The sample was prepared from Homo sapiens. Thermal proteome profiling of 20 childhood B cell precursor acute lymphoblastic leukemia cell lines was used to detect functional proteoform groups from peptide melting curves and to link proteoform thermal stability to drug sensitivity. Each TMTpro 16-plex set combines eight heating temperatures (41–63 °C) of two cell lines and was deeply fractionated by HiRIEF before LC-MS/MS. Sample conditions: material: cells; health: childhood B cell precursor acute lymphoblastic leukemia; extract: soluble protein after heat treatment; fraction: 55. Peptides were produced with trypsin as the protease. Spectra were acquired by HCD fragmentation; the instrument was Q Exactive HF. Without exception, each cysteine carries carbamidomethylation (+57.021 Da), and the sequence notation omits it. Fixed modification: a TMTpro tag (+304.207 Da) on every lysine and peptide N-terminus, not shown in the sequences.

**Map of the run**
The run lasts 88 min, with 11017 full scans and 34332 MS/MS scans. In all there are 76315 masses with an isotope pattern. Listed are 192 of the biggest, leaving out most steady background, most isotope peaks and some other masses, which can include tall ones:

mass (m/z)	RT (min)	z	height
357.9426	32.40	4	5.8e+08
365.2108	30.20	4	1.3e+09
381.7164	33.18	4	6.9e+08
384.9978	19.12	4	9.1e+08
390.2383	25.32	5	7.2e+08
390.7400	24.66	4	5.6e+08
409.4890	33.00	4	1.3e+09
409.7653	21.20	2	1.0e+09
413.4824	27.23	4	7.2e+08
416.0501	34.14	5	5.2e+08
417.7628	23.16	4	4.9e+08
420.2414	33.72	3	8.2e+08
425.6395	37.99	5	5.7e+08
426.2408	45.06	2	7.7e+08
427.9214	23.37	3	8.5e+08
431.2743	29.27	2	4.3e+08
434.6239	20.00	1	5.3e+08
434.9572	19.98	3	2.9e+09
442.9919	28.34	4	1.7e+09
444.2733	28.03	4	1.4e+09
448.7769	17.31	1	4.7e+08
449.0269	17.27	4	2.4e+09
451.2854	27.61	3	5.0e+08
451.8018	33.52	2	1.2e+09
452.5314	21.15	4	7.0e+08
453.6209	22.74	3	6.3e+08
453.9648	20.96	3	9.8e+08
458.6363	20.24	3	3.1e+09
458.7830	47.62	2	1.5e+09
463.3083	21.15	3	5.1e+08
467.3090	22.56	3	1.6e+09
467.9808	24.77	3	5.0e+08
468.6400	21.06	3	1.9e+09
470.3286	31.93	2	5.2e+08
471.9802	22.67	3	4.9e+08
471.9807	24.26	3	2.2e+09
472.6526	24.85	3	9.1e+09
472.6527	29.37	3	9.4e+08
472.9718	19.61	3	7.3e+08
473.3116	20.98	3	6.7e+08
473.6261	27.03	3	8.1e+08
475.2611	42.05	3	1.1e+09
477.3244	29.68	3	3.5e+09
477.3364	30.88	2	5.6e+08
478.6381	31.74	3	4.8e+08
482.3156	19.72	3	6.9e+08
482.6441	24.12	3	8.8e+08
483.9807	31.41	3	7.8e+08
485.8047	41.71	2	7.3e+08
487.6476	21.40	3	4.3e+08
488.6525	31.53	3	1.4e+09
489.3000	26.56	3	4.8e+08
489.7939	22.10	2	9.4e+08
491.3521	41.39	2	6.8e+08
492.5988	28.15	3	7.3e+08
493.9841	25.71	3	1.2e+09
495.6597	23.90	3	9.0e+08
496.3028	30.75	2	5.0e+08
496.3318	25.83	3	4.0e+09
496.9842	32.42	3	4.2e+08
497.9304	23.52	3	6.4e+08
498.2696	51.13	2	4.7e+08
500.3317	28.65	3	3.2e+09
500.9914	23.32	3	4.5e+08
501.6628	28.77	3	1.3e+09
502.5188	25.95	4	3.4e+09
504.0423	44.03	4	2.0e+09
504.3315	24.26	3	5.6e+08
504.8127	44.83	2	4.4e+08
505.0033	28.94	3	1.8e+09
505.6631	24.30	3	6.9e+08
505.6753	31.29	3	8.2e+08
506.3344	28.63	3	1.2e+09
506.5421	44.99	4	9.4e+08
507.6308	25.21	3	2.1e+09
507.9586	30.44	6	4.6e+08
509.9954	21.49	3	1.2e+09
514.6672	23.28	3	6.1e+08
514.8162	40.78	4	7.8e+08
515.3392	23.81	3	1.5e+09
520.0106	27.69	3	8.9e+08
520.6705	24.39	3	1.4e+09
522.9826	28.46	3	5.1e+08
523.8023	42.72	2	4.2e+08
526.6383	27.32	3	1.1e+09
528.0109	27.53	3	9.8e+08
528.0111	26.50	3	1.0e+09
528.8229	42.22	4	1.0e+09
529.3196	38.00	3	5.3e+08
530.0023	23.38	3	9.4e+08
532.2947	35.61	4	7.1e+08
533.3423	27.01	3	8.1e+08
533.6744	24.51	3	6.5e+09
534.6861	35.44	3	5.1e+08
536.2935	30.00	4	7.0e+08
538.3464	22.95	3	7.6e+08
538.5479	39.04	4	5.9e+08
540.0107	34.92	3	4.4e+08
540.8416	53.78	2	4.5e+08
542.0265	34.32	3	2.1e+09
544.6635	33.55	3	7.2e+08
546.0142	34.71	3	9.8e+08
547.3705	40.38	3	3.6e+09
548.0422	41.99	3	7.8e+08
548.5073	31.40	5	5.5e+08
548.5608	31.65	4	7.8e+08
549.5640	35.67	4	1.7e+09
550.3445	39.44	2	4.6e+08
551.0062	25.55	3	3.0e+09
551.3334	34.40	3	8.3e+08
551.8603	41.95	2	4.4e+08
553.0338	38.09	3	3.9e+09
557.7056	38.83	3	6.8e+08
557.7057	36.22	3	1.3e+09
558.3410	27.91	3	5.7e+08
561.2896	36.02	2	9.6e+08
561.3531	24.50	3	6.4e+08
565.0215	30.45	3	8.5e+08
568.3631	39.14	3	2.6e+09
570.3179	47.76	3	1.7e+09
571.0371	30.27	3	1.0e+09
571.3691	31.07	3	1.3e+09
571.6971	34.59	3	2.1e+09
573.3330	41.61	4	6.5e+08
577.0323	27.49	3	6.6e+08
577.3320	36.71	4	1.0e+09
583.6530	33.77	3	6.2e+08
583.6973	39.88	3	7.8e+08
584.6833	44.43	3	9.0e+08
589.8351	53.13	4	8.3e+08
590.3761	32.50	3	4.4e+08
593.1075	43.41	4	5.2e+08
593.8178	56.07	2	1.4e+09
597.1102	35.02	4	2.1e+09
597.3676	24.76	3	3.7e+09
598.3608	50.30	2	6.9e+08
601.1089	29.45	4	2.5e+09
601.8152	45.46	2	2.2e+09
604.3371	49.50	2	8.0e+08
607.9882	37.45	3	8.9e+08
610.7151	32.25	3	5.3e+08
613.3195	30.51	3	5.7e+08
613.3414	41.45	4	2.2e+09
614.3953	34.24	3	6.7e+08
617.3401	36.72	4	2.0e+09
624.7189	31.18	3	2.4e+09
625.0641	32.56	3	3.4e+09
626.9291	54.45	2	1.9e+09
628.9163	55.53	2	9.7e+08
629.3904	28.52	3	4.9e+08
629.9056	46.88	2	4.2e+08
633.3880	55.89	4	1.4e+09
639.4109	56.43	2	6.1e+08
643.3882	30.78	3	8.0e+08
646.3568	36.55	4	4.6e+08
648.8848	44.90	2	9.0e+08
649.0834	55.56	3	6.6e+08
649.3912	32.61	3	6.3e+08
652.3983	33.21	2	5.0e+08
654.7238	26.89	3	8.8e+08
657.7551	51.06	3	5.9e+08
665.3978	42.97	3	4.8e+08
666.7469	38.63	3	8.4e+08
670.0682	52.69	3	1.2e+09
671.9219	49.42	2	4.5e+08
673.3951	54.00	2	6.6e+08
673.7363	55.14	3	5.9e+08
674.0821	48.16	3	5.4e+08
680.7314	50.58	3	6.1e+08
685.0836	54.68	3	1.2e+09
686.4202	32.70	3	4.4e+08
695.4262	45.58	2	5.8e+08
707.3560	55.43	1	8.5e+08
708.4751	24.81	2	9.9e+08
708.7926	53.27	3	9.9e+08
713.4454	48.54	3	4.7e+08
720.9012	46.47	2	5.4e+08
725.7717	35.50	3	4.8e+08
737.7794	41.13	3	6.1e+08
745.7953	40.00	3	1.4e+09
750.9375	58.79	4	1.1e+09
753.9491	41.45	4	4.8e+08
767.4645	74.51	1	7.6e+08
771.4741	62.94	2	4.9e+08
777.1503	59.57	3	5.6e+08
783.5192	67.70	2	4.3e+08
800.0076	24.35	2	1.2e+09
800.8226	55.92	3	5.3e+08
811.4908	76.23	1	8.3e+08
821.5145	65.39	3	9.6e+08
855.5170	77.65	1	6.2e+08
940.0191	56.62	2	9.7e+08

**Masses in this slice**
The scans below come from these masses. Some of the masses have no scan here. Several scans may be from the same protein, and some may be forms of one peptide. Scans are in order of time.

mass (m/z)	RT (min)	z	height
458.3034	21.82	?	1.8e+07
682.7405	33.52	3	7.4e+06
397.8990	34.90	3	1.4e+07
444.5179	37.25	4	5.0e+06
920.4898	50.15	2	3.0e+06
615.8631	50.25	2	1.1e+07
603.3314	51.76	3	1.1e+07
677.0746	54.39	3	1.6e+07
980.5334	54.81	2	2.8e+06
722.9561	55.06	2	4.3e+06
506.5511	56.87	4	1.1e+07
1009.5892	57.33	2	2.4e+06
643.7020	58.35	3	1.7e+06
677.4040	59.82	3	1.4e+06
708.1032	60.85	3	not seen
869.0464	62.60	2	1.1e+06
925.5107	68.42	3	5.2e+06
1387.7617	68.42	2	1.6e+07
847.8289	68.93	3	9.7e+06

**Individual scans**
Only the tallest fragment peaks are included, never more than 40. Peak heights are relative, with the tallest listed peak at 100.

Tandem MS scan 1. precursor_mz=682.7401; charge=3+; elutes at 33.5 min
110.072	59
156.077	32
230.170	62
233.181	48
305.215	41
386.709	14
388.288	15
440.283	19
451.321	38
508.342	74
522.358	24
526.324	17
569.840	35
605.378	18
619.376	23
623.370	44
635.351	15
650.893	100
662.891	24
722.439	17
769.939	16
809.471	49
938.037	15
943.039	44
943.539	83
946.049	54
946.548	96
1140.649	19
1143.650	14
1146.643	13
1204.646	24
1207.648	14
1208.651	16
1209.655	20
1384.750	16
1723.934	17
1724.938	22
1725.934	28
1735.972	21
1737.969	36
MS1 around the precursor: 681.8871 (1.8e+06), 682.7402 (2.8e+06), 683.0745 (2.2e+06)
Sequences that fit:
1) KGE(+14.02)NSVSVDGK: 85%
Marked peaks:
110.072	59 "none"
156.077	32 "none"
230.170	62 "none"
233.181	48 "none"
305.215	41 "tag ion"
386.709	14 "none"
388.288	15 "none"
440.283	19 "none"
451.321	38 "y1"
508.342	74 "y2"
522.358	24 "none"
526.324	17 "b4²⁺"
569.840	35 "b5²⁺"
605.378	18 "none"
619.376	23 "b6²⁺"
623.370	44 "y3"
635.351	15 "none"
650.893	100 "none"
662.891	24 "b7²⁺"
722.439	17 "y4"
769.939	16 "b9²⁺"
809.471	49 "y5"
938.037	15 "none"
943.039	44 "none"
943.539	83 "none"
946.049	54 "none"
946.548	96 "none"
1140.649	19 "none"
1143.650	14 "none"
1146.643	13 "none"
1204.646	24 "none"
1207.648	14 "none"
1208.651	16 "none"
1209.655	20 "none"
1384.750	16 "none"
1723.934	17 "none"
1724.938	22 "none"
1725.934	28 "none"
1735.972	21 "none"
1737.969	36 "none"

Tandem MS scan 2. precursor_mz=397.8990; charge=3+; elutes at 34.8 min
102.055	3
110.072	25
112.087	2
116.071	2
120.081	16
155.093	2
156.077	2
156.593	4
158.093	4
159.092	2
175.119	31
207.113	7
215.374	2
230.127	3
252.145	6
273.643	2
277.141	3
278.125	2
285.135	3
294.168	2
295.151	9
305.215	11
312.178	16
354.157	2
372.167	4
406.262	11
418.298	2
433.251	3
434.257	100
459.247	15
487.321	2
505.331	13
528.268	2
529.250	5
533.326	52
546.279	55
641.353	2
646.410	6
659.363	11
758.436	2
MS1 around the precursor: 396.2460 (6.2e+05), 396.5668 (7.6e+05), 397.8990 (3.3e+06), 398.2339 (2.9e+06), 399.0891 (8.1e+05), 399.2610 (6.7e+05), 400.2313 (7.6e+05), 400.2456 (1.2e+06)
Sequences that fit:
1) EVLSFHR: 99%
Marked peaks:
102.055	3 "Imm-E"
110.072	25 "Imm-H"
112.087	2 "Imm-R-NH3"
116.071	2 "none"
120.081	16 "Imm-F"
155.093	2 "none"
156.077	2 "none"
156.593	4 "y2²⁺"
158.093	4 "y1-NH3"
159.092	2 "none"
175.119	31 "y1"
207.113	7 "none"
215.374	2 "none"
230.127	3 "y3²⁺"
252.145	6 "none"
273.643	2 "y4²⁺"
277.141	3 "none"
278.125	2 "none"
285.135	3 "internal FH"
294.168	2 "y2-H2O"
295.151	9 "y2-NH3"
305.215	11 "tag ion"
312.178	16 "y2"
354.157	2 "internal SFH-H2O"
372.167	4 "internal SFH"
406.262	11 "a1"
418.298	2 "none"
433.251	3 "none"
434.257	100 "b1"
459.247	15 "y3"
487.321	2 "none"
505.331	13 "a2"
528.268	2 "y4-H2O"
529.250	5 "y4-NH3"
533.326	52 "b2"
546.279	55 "y4"
641.353	2 "y5-H2O"
646.410	6 "b3"
659.363	11 "y5"
758.436	2 "y6"

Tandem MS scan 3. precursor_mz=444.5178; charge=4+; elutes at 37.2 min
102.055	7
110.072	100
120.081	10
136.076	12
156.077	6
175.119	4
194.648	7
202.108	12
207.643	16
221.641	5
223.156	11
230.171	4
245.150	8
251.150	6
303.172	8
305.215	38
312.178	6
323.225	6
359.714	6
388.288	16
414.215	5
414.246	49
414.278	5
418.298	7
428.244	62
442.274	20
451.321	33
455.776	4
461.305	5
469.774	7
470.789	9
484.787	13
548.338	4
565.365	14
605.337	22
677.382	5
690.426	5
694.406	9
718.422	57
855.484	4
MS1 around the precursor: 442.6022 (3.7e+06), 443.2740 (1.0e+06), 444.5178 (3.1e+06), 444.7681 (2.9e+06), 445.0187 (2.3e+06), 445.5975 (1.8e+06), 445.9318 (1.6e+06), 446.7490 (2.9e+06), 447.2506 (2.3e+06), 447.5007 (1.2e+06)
Sequences that fit:
1) HYLHIIENK: 99%
Marked peaks:
102.055	7 "Imm-E"
110.072	100 "Imm-H"
120.081	10 "none"
136.076	12 "Imm-Y"
156.077	6 "none"
175.119	4 "none"
194.648	7 "none"
202.108	12 "none"
207.643	16 "none"
221.641	5 "b1²⁺"
223.156	11 "internal LH-CO"
230.171	4 "none"
245.150	8 "none"
251.150	6 "internal LH"
303.172	8 "b2²⁺"
305.215	38 "tag ion"
312.178	6 "none"
323.225	6 "none"
359.714	6 "b3²⁺"
388.288	16 "none"
414.215	5 "internal YLH"
414.246	49 "none"
414.278	5 "a1"
418.298	7 "none"
428.244	62 "b4²⁺"
442.274	20 "b1"
451.321	33 "y1"
455.776	4 "none"
461.305	5 "none"
469.774	7 "none"
470.789	9 "none"
484.787	13 "b5²⁺"
548.338	4 "y2-NH3"
565.365	14 "y2"
605.337	22 "b2"
677.382	5 "y3-NH3"
690.426	5 "a3"
694.406	9 "y3"
718.422	57 "b3"
855.484	4 "b4"

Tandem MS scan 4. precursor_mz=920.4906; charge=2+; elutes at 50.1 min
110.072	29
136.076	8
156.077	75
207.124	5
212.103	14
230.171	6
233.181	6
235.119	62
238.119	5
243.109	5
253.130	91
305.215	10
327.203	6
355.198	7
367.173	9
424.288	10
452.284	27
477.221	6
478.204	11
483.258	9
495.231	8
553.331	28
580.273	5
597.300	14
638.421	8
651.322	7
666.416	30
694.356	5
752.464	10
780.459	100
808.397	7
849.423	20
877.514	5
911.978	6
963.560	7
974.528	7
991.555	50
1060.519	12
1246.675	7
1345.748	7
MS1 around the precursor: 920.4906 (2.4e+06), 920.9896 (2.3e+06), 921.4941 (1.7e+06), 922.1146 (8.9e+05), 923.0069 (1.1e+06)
Sequences that fit:
1) FTLNPNPTGVQNPH: 99%
Marked peaks:
110.072	29 "Imm-H"
136.076	8 "none"
156.077	75 "y1"
207.124	5 "none"
212.103	14 "internal NP"
230.171	6 "none"
233.181	6 "none"
235.119	62 "y2-H2O"
238.119	5 "none"
243.109	5 "internal QN"
253.130	91 "y2"
305.215	10 "tag ion"
327.203	6 "none"
355.198	7 "internal PTGV"
367.173	9 "y3"
424.288	10 "a1"
452.284	27 "b1"
477.221	6 "y4-H2O"
478.204	11 "y4-NH3"
483.258	9 "internal PTGVQ"
495.231	8 "y4"
553.331	28 "b2"
580.273	5 "none"
597.300	14 "internal PTGVQN"
638.421	8 "a3"
651.322	7 "y6"
666.416	30 "b3"
694.356	5 "none"
752.464	10 "a4"
780.459	100 "b4"
808.397	7 "none"
849.423	20 "y8"
877.514	5 "b5"
911.978	6 "precursor-NH3²⁺"
963.560	7 "a6"
974.528	7 "b6-NH3"
991.555	50 "b6"
1060.519	12 "y10"
1246.675	7 "b9"
1345.748	7 "b10"

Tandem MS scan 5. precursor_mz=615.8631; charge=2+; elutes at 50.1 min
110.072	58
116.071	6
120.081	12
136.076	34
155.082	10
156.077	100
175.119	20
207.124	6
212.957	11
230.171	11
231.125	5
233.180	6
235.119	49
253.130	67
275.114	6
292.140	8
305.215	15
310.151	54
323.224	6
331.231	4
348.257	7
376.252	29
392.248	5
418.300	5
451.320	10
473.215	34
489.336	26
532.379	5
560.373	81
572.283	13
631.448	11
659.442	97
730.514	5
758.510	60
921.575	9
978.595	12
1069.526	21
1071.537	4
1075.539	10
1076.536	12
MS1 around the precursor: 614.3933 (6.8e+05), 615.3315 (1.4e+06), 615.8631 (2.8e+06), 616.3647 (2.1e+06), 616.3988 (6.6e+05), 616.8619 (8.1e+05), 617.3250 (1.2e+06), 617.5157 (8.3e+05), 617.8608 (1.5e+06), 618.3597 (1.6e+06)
Sequences that fit:
1) ALAVVYGPH: 99%
Marked peaks:
110.072	58 "Imm-H"
116.071	6 "none"
120.081	12 "none"
136.076	34 "Imm-Y"
155.082	10 "internal GP"
156.077	100 "y1"
175.119	20 "none"
207.124	6 "none"
212.957	11 "none"
230.171	11 "none"
231.125	5 "none"
233.180	6 "none"
235.119	49 "y2-H2O"
253.130	67 "y2"
275.114	6 "none"
292.140	8 "y3-H2O"
305.215	15 "tag ion"
310.151	54 "y3"
323.224	6 "none"
331.231	4 "none"
348.257	7 "a1"
376.252	29 "b1"
392.248	5 "none"
418.300	5 "none"
451.320	10 "none"
473.215	34 "y4"
489.336	26 "b2"
532.379	5 "a3"
560.373	81 "b3"
572.283	13 "y5"
631.448	11 "a4"
659.442	97 "b4"
730.514	5 "a5"
758.510	60 "b5"
921.575	9 "b6"
978.595	12 "b7"
1069.526	21 "none"
1071.537	4 "none"
1075.539	10 "none"
1076.536	12 "none"

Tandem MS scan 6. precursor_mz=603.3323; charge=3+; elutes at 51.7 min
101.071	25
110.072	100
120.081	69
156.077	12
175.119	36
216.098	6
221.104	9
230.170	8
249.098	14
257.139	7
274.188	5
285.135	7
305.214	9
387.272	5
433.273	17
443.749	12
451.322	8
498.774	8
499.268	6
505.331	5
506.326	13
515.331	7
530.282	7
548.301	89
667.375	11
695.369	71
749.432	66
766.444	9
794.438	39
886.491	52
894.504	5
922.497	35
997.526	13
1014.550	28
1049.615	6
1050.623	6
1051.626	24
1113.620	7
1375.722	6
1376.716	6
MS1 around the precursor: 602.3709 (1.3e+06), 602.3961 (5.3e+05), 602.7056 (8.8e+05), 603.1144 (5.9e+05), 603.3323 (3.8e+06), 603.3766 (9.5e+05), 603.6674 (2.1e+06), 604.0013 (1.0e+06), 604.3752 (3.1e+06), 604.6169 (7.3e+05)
Sequences that fit:
1) QDFVQHFSQIVR: 99%
Marked peaks:
101.071	25 "Imm-Q"
110.072	100 "Imm-H"
120.081	69 "Imm-F"
156.077	12 "none"
175.119	36 "y1"
216.098	6 "internal SQ"
221.104	9 "none"
230.170	8 "none"
249.098	14 "none"
257.139	7 "internal HF-CO"
274.188	5 "y2"
285.135	7 "internal HF"
305.214	9 "tag ion"
387.272	5 "y3"
433.273	17 "b1"
443.749	12 "y7²⁺"
451.322	8 "none"
498.774	8 "y8-H2O²⁺"
499.268	6 "y8-NH3²⁺"
505.331	5 "none"
506.326	13 "none"
515.331	7 "y4"
530.282	7 "b6²⁺"
548.301	89 "b2"
667.375	11 "a3"
695.369	71 "b3"
749.432	66 "y6"
766.444	9 "a4"
794.438	39 "b4"
886.491	52 "y7"
894.504	5 "a5"
922.497	35 "b5"
997.526	13 "y8-NH3"
1014.550	28 "y8"
1049.615	6 "none"
1050.623	6 "none"
1051.626	24 "none"
1113.620	7 "y9"
1375.722	6 "y11"
1376.716	6 "y11 isotope"

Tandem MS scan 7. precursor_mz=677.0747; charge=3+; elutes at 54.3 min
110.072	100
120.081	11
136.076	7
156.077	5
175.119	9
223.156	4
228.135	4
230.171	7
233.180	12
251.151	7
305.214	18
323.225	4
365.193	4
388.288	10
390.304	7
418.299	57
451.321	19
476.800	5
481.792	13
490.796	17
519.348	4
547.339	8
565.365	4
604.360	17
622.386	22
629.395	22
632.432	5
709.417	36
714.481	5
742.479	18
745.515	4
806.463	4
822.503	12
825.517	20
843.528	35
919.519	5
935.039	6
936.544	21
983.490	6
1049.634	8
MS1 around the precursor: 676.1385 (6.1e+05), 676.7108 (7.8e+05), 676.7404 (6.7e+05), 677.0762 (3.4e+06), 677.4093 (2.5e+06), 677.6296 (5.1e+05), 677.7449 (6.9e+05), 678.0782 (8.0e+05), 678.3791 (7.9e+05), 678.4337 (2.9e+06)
Sequences that fit:
1) LPNLTHLNLSGNK: 99%
Marked peaks:
110.072	100 "Imm-H"
120.081	11 "none"
136.076	7 "none"
156.077	5 "none"
175.119	9 "none"
223.156	4 "internal HL-CO"
228.135	4 "internal NL"
230.171	7 "none"
233.180	12 "none"
251.151	7 "internal HL"
305.214	18 "tag ion"
323.225	4 "none"
365.193	4 "internal HLN"
388.288	10 "none"
390.304	7 "a1"
418.299	57 "b1"
451.321	19 "y1"
476.800	5 "none"
481.792	13 "b6-H2O²⁺"
490.796	17 "b6²⁺"
519.348	4 "none"
547.339	8 "b7²⁺"
565.365	4 "y2"
604.360	17 "b8²⁺"
622.386	22 "y3"
629.395	22 "b3"
632.432	5 "none"
709.417	36 "y4"
714.481	5 "a4"
742.479	18 "b4"
745.515	4 "none"
806.463	4 "y12²⁺"
822.503	12 "y5"
825.517	20 "b5-H2O"
843.528	35 "b5"
919.519	5 "y6-NH3"
935.039	6 "none"
936.544	21 "y6"
983.490	6 "none"
1049.634	8 "y7"

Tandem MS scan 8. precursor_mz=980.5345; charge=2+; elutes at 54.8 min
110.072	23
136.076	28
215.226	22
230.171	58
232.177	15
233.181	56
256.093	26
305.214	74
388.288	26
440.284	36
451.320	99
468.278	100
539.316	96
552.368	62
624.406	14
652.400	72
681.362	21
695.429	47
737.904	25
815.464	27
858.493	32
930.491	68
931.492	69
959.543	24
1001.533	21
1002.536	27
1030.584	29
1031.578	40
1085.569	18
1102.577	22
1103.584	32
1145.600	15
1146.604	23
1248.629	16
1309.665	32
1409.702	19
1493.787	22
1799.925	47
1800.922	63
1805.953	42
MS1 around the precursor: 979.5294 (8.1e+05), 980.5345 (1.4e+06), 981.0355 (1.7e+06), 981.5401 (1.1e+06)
Sequences that fit:
1) YALYDATYE(+14.02)TK: 90%
Marked peaks:
110.072	23 "none"
136.076	28 "Imm-Y"
215.226	22 "none"
230.171	58 "none"
232.177	15 "none"
233.181	56 "none"
256.093	26 "none"
305.214	74 "tag ion"
388.288	26 "none"
440.284	36 "a1"
451.320	99 "y1"
468.278	100 "b1"
539.316	96 "b2"
552.368	62 "y2"
624.406	14 "a3"
652.400	72 "b3"
681.362	21 "none"
695.429	47 "y3"
737.904	25 "none"
815.464	27 "b4"
858.493	32 "y4"
930.491	68 "b5"
931.492	69 "b5 isotope"
959.543	24 "y5"
1001.533	21 "b6"
1002.536	27 "none"
1030.584	29 "y6"
1031.578	40 "none"
1085.569	18 "none"
1102.577	22 "b7"
1103.584	32 "none"
1145.600	15 "y7"
1146.604	23 "none"
1248.629	16 "none"
1309.665	32 "none"
1409.702	19 "none"
1493.787	22 "none"
1799.925	47 "none"
1800.922	63 "none"
1805.953	42 "none"

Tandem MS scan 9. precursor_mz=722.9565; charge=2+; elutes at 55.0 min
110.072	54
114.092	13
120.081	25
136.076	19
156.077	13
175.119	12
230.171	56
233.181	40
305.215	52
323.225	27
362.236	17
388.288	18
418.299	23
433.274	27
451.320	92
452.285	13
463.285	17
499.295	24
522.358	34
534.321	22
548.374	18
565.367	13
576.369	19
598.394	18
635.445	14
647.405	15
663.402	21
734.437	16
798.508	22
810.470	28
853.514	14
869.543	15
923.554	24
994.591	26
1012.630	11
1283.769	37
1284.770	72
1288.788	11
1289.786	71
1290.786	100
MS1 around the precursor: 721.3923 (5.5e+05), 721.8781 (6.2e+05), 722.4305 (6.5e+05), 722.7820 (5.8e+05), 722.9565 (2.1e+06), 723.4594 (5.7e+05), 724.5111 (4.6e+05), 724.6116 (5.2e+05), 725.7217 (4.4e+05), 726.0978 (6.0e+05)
Sequences that fit:
1) GTLSFIAK: 99%
Marked peaks:
110.072	54 "none"
114.092	13 "none"
120.081	25 "Imm-F"
136.076	19 "none"
156.077	13 "none"
175.119	12 "none"
230.171	56 "none"
233.181	40 "none"
305.215	52 "tag ion"
323.225	27 "none"
362.236	17 "b1"
388.288	18 "none"
418.299	23 "none"
433.274	27 "none"
451.320	92 "y1"
452.285	13 "none"
463.285	17 "b2"
499.295	24 "none"
522.358	34 "y2"
534.321	22 "none"
548.374	18 "a3"
565.367	13 "none"
576.369	19 "b3"
598.394	18 "none"
635.445	14 "y3"
647.405	15 "none"
663.402	21 "b4"
734.437	16 "none"
798.508	22 "none"
810.470	28 "b5"
853.514	14 "none"
869.543	15 "y5"
923.554	24 "b6"
994.591	26 "b7"
1012.630	11 "none"
1283.769	37 "none"
1284.770	72 "none"
1288.788	11 "none"
1289.786	71 "none"
1290.786	100 "none"

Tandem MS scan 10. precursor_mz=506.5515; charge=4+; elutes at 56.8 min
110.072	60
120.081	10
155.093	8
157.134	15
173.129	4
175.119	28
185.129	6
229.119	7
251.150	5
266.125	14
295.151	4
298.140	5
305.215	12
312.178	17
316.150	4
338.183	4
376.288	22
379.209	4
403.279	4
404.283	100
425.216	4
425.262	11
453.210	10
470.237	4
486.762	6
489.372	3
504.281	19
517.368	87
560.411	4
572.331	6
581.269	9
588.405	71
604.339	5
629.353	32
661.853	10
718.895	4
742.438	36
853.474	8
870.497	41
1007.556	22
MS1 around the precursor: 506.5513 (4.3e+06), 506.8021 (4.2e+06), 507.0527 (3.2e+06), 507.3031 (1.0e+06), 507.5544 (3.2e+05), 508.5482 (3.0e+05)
Sequences that fit:
1) VLAIDSIHQLGFIHR: 99%
Marked peaks:
110.072	60 "Imm-H"
120.081	10 "Imm-F"
155.093	8 "none"
157.134	15 "internal LA-CO"
173.129	4 "none"
175.119	28 "y1"
185.129	6 "internal LA"
229.119	7 "internal ID"
251.150	5 "internal IH"
266.125	14 "internal HQ"
295.151	4 "y2-NH3"
298.140	5 "internal IDS-H2O"
305.215	12 "tag ion"
312.178	17 "y2"
316.150	4 "internal IDS"
338.183	4 "internal SIH"
376.288	22 "a1"
379.209	4 "internal IHQ"
403.279	4 "none"
404.283	100 "b1"
425.216	4 "none"
425.262	11 "y3"
453.210	10 "internal DSIH"
470.237	4 "none"
486.762	6 "none"
489.372	3 "a2"
504.281	19 "y8²⁺"
517.368	87 "b2"
560.411	4 "a3"
572.331	6 "y4"
581.269	9 "none"
588.405	71 "b3"
604.339	5 "y10²⁺"
629.353	32 "y5"
661.853	10 "y11²⁺"
718.895	4 "none"
742.438	36 "y6"
853.474	8 "y7-NH3"
870.497	41 "y7"
1007.556	22 "y8"

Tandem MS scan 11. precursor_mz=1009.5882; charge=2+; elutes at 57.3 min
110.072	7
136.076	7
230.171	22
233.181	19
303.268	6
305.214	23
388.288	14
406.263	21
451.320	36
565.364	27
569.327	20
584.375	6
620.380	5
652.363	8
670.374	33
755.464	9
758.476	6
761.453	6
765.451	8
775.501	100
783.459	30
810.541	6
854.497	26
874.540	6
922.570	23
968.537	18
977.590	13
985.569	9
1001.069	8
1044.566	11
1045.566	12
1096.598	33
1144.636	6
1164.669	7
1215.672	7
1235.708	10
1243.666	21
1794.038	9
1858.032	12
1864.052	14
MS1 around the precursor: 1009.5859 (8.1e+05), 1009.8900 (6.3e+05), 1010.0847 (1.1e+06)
Sequences that fit:
1) TYTIANQFPLNK: 99%
Marked peaks:
110.072	7 "none"
136.076	7 "Imm-Y"
230.171	22 "none"
233.181	19 "none"
303.268	6 "none"
305.214	23 "tag ion"
388.288	14 "none"
406.263	21 "b1"
451.320	36 "y1"
565.364	27 "y2"
569.327	20 "b2"
584.375	6 "none"
620.380	5 "none"
652.363	8 "b3-H2O"
670.374	33 "b3"
755.464	9 "a4"
758.476	6 "y4-NH3"
761.453	6 "none"
765.451	8 "b4-H2O"
775.501	100 "y4"
783.459	30 "b4"
810.541	6 "none"
854.497	26 "b5"
874.540	6 "none"
922.570	23 "y5"
968.537	18 "b6"
977.590	13 "none"
985.569	9 "none"
1001.069	8 "precursor-NH3²⁺"
1044.566	11 "none"
1045.566	12 "none"
1096.598	33 "b7"
1144.636	6 "none"
1164.669	7 "y7"
1215.672	7 "a8"
1235.708	10 "y8"
1243.666	21 "b8"
1794.038	9 "none"
1858.032	12 "none"
1864.052	14 "none"

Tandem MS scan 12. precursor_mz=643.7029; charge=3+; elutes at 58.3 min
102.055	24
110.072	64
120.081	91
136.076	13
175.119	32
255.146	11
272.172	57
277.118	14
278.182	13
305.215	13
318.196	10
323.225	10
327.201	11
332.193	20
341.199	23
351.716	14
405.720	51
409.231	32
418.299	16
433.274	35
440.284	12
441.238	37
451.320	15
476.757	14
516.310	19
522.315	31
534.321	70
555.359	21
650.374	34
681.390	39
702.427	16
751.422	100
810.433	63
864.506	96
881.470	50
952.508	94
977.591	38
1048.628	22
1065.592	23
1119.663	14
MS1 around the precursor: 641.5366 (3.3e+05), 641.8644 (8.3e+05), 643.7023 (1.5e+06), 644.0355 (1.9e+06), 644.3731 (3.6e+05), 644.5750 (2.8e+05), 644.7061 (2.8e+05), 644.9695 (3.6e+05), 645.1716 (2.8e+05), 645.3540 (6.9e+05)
Sequences that fit:
1) QTFEAAILTQLHPR: 99%
Marked peaks:
102.055	24 "Imm-E"
110.072	64 "Imm-H"
120.081	91 "Imm-F"
136.076	13 "none"
175.119	32 "y1"
255.146	11 "y2-NH3"
272.172	57 "y2"
277.118	14 "internal FE"
278.182	13 "none"
305.215	13 "tag ion"
318.196	10 "none"
323.225	10 "none"
327.201	11 "none"
332.193	20 "none"
341.199	23 "none"
351.716	14 "none"
405.720	51 "none"
409.231	32 "y3"
418.299	16 "none"
433.274	35 "b1"
440.284	12 "none"
441.238	37 "none"
451.320	15 "none"
476.757	14 "none"
516.310	19 "b2-H2O"
522.315	31 "y4"
534.321	70 "b2"
555.359	21 "none"
650.374	34 "y5"
681.390	39 "b3"
702.427	16 "none"
751.422	100 "y6"
810.433	63 "b4"
864.506	96 "y7"
881.470	50 "b5"
952.508	94 "b6"
977.591	38 "y8"
1048.628	22 "y9"
1065.592	23 "b7"
1119.663	14 "y10"

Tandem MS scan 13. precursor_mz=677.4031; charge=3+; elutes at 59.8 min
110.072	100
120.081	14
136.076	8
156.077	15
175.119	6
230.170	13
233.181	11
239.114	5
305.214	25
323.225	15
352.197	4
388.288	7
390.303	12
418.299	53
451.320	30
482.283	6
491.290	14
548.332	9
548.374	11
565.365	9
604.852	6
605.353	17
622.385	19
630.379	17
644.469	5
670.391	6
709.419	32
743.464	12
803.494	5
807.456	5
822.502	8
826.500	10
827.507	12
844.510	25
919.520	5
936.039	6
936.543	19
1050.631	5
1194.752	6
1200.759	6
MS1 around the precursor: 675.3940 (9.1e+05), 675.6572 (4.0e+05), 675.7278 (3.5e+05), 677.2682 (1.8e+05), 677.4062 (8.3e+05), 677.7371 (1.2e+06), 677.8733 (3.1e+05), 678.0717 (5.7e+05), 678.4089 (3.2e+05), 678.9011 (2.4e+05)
Against scan 7, this peptide measures about 0.99 Da heavier. Recurring here: that scan's b1, y1, y2, y3, y4, y5 and y6. Shifted by that mass, divided by the ion's charge: that scan's b3 to 630.38, b4 to 743.46, b5 to 844.51, b6²⁺ to 491.29, b8²⁺ to 604.85.
Sequences that fit:
1) LPN(+0.98)LTHLNLSGNK: 95%
Marked peaks:
110.072	100 "Imm-H"
120.081	14 "none"
136.076	8 "none"
156.077	15 "none"
175.119	6 "none"
230.170	13 "none"
233.181	11 "none"
239.114	5 "internal TH"
305.214	25 "tag ion"
323.225	15 "none"
352.197	4 "internal LTH"
388.288	7 "none"
390.303	12 "a1"
418.299	53 "b1"
451.320	30 "y1"
482.283	6 "b6-H2O²⁺"
491.290	14 "b6²⁺"
548.332	9 "y2-NH3"
548.374	11 "none"
565.365	9 "y2"
604.852	6 "b8²⁺"
605.353	17 "y3-NH3"
622.385	19 "y3"
630.379	17 "b3"
644.469	5 "none"
670.391	6 "none"
709.419	32 "y4"
743.464	12 "b4"
803.494	5 "none"
807.456	5 "none"
822.502	8 "y5"
826.500	10 "b5-H2O"
827.507	12 "none"
844.510	25 "b5"
919.520	5 "y6-NH3"
936.039	6 "none"
936.543	19 "y6"
1050.631	5 "none"
1194.752	6 "none"
1200.759	6 "none"

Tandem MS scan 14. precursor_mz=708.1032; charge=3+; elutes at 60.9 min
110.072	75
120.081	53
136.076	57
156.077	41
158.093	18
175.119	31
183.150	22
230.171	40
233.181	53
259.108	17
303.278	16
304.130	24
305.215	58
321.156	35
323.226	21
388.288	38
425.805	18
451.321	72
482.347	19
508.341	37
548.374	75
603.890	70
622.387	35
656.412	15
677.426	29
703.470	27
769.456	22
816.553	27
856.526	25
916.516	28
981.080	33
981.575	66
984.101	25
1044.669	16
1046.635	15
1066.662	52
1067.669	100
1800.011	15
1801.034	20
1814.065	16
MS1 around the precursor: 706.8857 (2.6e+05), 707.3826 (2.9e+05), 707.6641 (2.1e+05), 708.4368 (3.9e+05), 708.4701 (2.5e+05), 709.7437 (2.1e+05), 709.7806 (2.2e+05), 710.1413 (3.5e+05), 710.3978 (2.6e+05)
Sequences that fit:
1) KLLQDFFNGK: 99%
Marked peaks:
110.072	75 "none"
120.081	53 "Imm-F"
136.076	57 "none"
156.077	41 "none"
158.093	18 "none"
175.119	31 "none"
183.150	22 "none"
230.171	40 "none"
233.181	53 "none"
259.108	17 "none"
303.278	16 "none"
304.130	24 "none"
305.215	58 "tag ion"
321.156	35 "none"
323.226	21 "none"
388.288	38 "none"
425.805	18 "b2²⁺"
451.321	72 "y1"
482.347	19 "b3²⁺"
508.341	37 "y2"
548.374	75 "none"
603.890	70 "b5²⁺"
622.387	35 "y3"
656.412	15 "none"
677.426	29 "b6²⁺"
703.470	27 "none"
769.456	22 "y4"
816.553	27 "none"
856.526	25 "none"
916.516	28 "y5"
981.080	33 "none"
981.575	66 "none"
984.101	25 "none"
1044.669	16 "none"
1046.635	15 "none"
1066.662	52 "none"
1067.669	100 "none"
1800.011	15 "none"
1801.034	20 "none"
1814.065	16 "none"

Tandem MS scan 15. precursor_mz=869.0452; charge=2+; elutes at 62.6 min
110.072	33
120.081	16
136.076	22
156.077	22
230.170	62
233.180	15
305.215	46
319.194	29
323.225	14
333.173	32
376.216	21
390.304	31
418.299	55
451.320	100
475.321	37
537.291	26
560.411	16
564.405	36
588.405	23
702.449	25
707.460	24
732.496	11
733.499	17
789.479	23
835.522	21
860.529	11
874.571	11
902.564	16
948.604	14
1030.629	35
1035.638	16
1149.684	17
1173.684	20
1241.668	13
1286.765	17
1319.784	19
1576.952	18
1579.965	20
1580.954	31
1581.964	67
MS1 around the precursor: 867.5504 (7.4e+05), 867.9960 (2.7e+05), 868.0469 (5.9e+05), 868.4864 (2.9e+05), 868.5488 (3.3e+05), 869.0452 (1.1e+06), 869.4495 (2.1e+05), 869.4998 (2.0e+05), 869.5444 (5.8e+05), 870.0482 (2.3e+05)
Sequences that fit:
1) LGINSLQE(+14.02)LK: 90%
Marked peaks:
110.072	33 "none"
120.081	16 "none"
136.076	22 "none"
156.077	22 "none"
230.170	62 "none"
233.180	15 "none"
305.215	46 "tag ion"
319.194	29 "none"
323.225	14 "none"
333.173	32 "none"
376.216	21 "none"
390.304	31 "a1"
418.299	55 "b1"
451.320	100 "y1"
475.321	37 "b2"
537.291	26 "none"
560.411	16 "a3"
564.405	36 "y2"
588.405	23 "b3"
702.449	25 "b4"
707.460	24 "y3"
732.496	11 "none"
733.499	17 "none"
789.479	23 "b5"
835.522	21 "y4"
860.529	11 "precursor-NH3²⁺"
874.571	11 "a6"
902.564	16 "b6"
948.604	14 "y5"
1030.629	35 "b7"
1035.638	16 "y6"
1149.684	17 "y7"
1173.684	20 "b8"
1241.668	13 "none"
1286.765	17 "b9"
1319.784	19 "y9"
1576.952	18 "none"
1579.965	20 "none"
1580.954	31 "none"
1581.964	67 "none"

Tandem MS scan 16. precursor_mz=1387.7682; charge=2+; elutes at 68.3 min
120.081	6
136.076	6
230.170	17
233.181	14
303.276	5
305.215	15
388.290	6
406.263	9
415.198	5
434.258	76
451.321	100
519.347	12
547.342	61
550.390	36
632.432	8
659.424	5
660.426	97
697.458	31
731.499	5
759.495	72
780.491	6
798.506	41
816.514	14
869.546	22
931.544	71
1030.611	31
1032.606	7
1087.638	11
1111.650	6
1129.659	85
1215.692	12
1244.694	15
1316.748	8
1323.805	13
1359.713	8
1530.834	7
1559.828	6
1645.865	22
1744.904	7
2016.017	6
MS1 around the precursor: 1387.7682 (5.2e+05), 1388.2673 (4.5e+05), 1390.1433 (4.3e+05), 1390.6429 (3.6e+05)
Sequences that fit:
1) EILVGDVGQTVDDPYATFVK: 99%
Marked peaks:
120.081	6 "Imm-F"
136.076	6 "Imm-Y"
230.170	17 "none"
233.181	14 "none"
303.276	5 "none"
305.215	15 "tag ion"
388.290	6 "none"
406.263	9 "a1"
415.198	5 "none"
434.258	76 "b1"
451.321	100 "y1"
519.347	12 "a2"
547.342	61 "b2"
550.390	36 "y2"
632.432	8 "a3"
659.424	5 "none"
660.426	97 "b3"
697.458	31 "y3"
731.499	5 "a4"
759.495	72 "b4"
780.491	6 "y4-H2O"
798.506	41 "y4"
816.514	14 "b5"
869.546	22 "y5"
931.544	71 "b6"
1030.611	31 "b7"
1032.606	7 "y6"
1087.638	11 "b8"
1111.650	6 "y7-H2O"
1129.659	85 "y7"
1215.692	12 "b9"
1244.694	15 "y8"
1316.748	8 "b10"
1323.805	13 "none"
1359.713	8 "y9"
1530.834	7 "b12"
1559.828	6 "y11"
1645.865	22 "b13"
1744.904	7 "y13"
2016.017	6 "y16"

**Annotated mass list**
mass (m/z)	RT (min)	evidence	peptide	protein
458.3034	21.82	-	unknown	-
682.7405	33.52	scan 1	KGE(+14.02)NSVSVDGK	AP3D1
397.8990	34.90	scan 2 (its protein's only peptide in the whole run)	EVLSFHR	CXorf38 (rests on one peptide)
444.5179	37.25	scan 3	HYLHIIENK	FARSB
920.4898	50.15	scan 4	FTLNPNPTGVQNPH	MAP2K4
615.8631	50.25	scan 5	ALAVVYGPH	EXOSC4
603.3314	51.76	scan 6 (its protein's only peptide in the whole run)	QDFVQHFSQIVR	FDPS (rests on one peptide)
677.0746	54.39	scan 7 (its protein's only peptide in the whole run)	LPNLTHLNLSGNK	ANP32B (rests on one peptide)
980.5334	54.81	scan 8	YALYDATYE(+14.02)TK	CFL1 (or a close relative)
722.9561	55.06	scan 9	GTLSFIAK	AP3D1
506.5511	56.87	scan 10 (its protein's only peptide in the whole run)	VLAIDSIHQLGFIHR	STK38 (rests on one peptide)
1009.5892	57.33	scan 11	TYTIANQFPLNK	FARSB
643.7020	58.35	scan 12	QTFEAAILTQLHPR	EXOSC4
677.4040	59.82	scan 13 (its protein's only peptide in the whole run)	LPN(+0.98)LTHLNLSGNK	ANP32B (rests on one peptide)
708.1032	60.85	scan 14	KLLQDFFNGK	HSPA8 (or a close relative)
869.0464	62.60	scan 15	LGINSLQE(+14.02)LK	TPD52
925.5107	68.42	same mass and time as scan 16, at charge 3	EILVGDVGQTVDDPYATFVK	CFL1
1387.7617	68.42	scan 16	EILVGDVGQTVDDPYATFVK	CFL1
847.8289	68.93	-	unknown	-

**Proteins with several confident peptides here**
- Scans 1 and 9: 2 peptides of AP-3 complex subunit delta-1 (AP3D1, O14617). These scans cover residues 1019-1026 and 1122-1132 of its 1153 residues.
- Scans 3 and 11: 2 peptides of Phenylalanine--tRNA ligase beta subunit (FARSB, Q9NSD9). These scans cover residues 209-217 and 384-395 of its 589 residues.
- Scans 5 and 12: 2 peptides of Exosome complex component RRP41 (EXOSC4, Q9NPD3). These scans cover residues 48-56 and 105-118 of its 245 residues.
- Scans 8 and 16: 2 peptides of Cofilin-1 (CFL1, P23528). These scans cover residues 54-73 and 82-92 of its 166 residues. 1 of the peptides could also come from a close relative.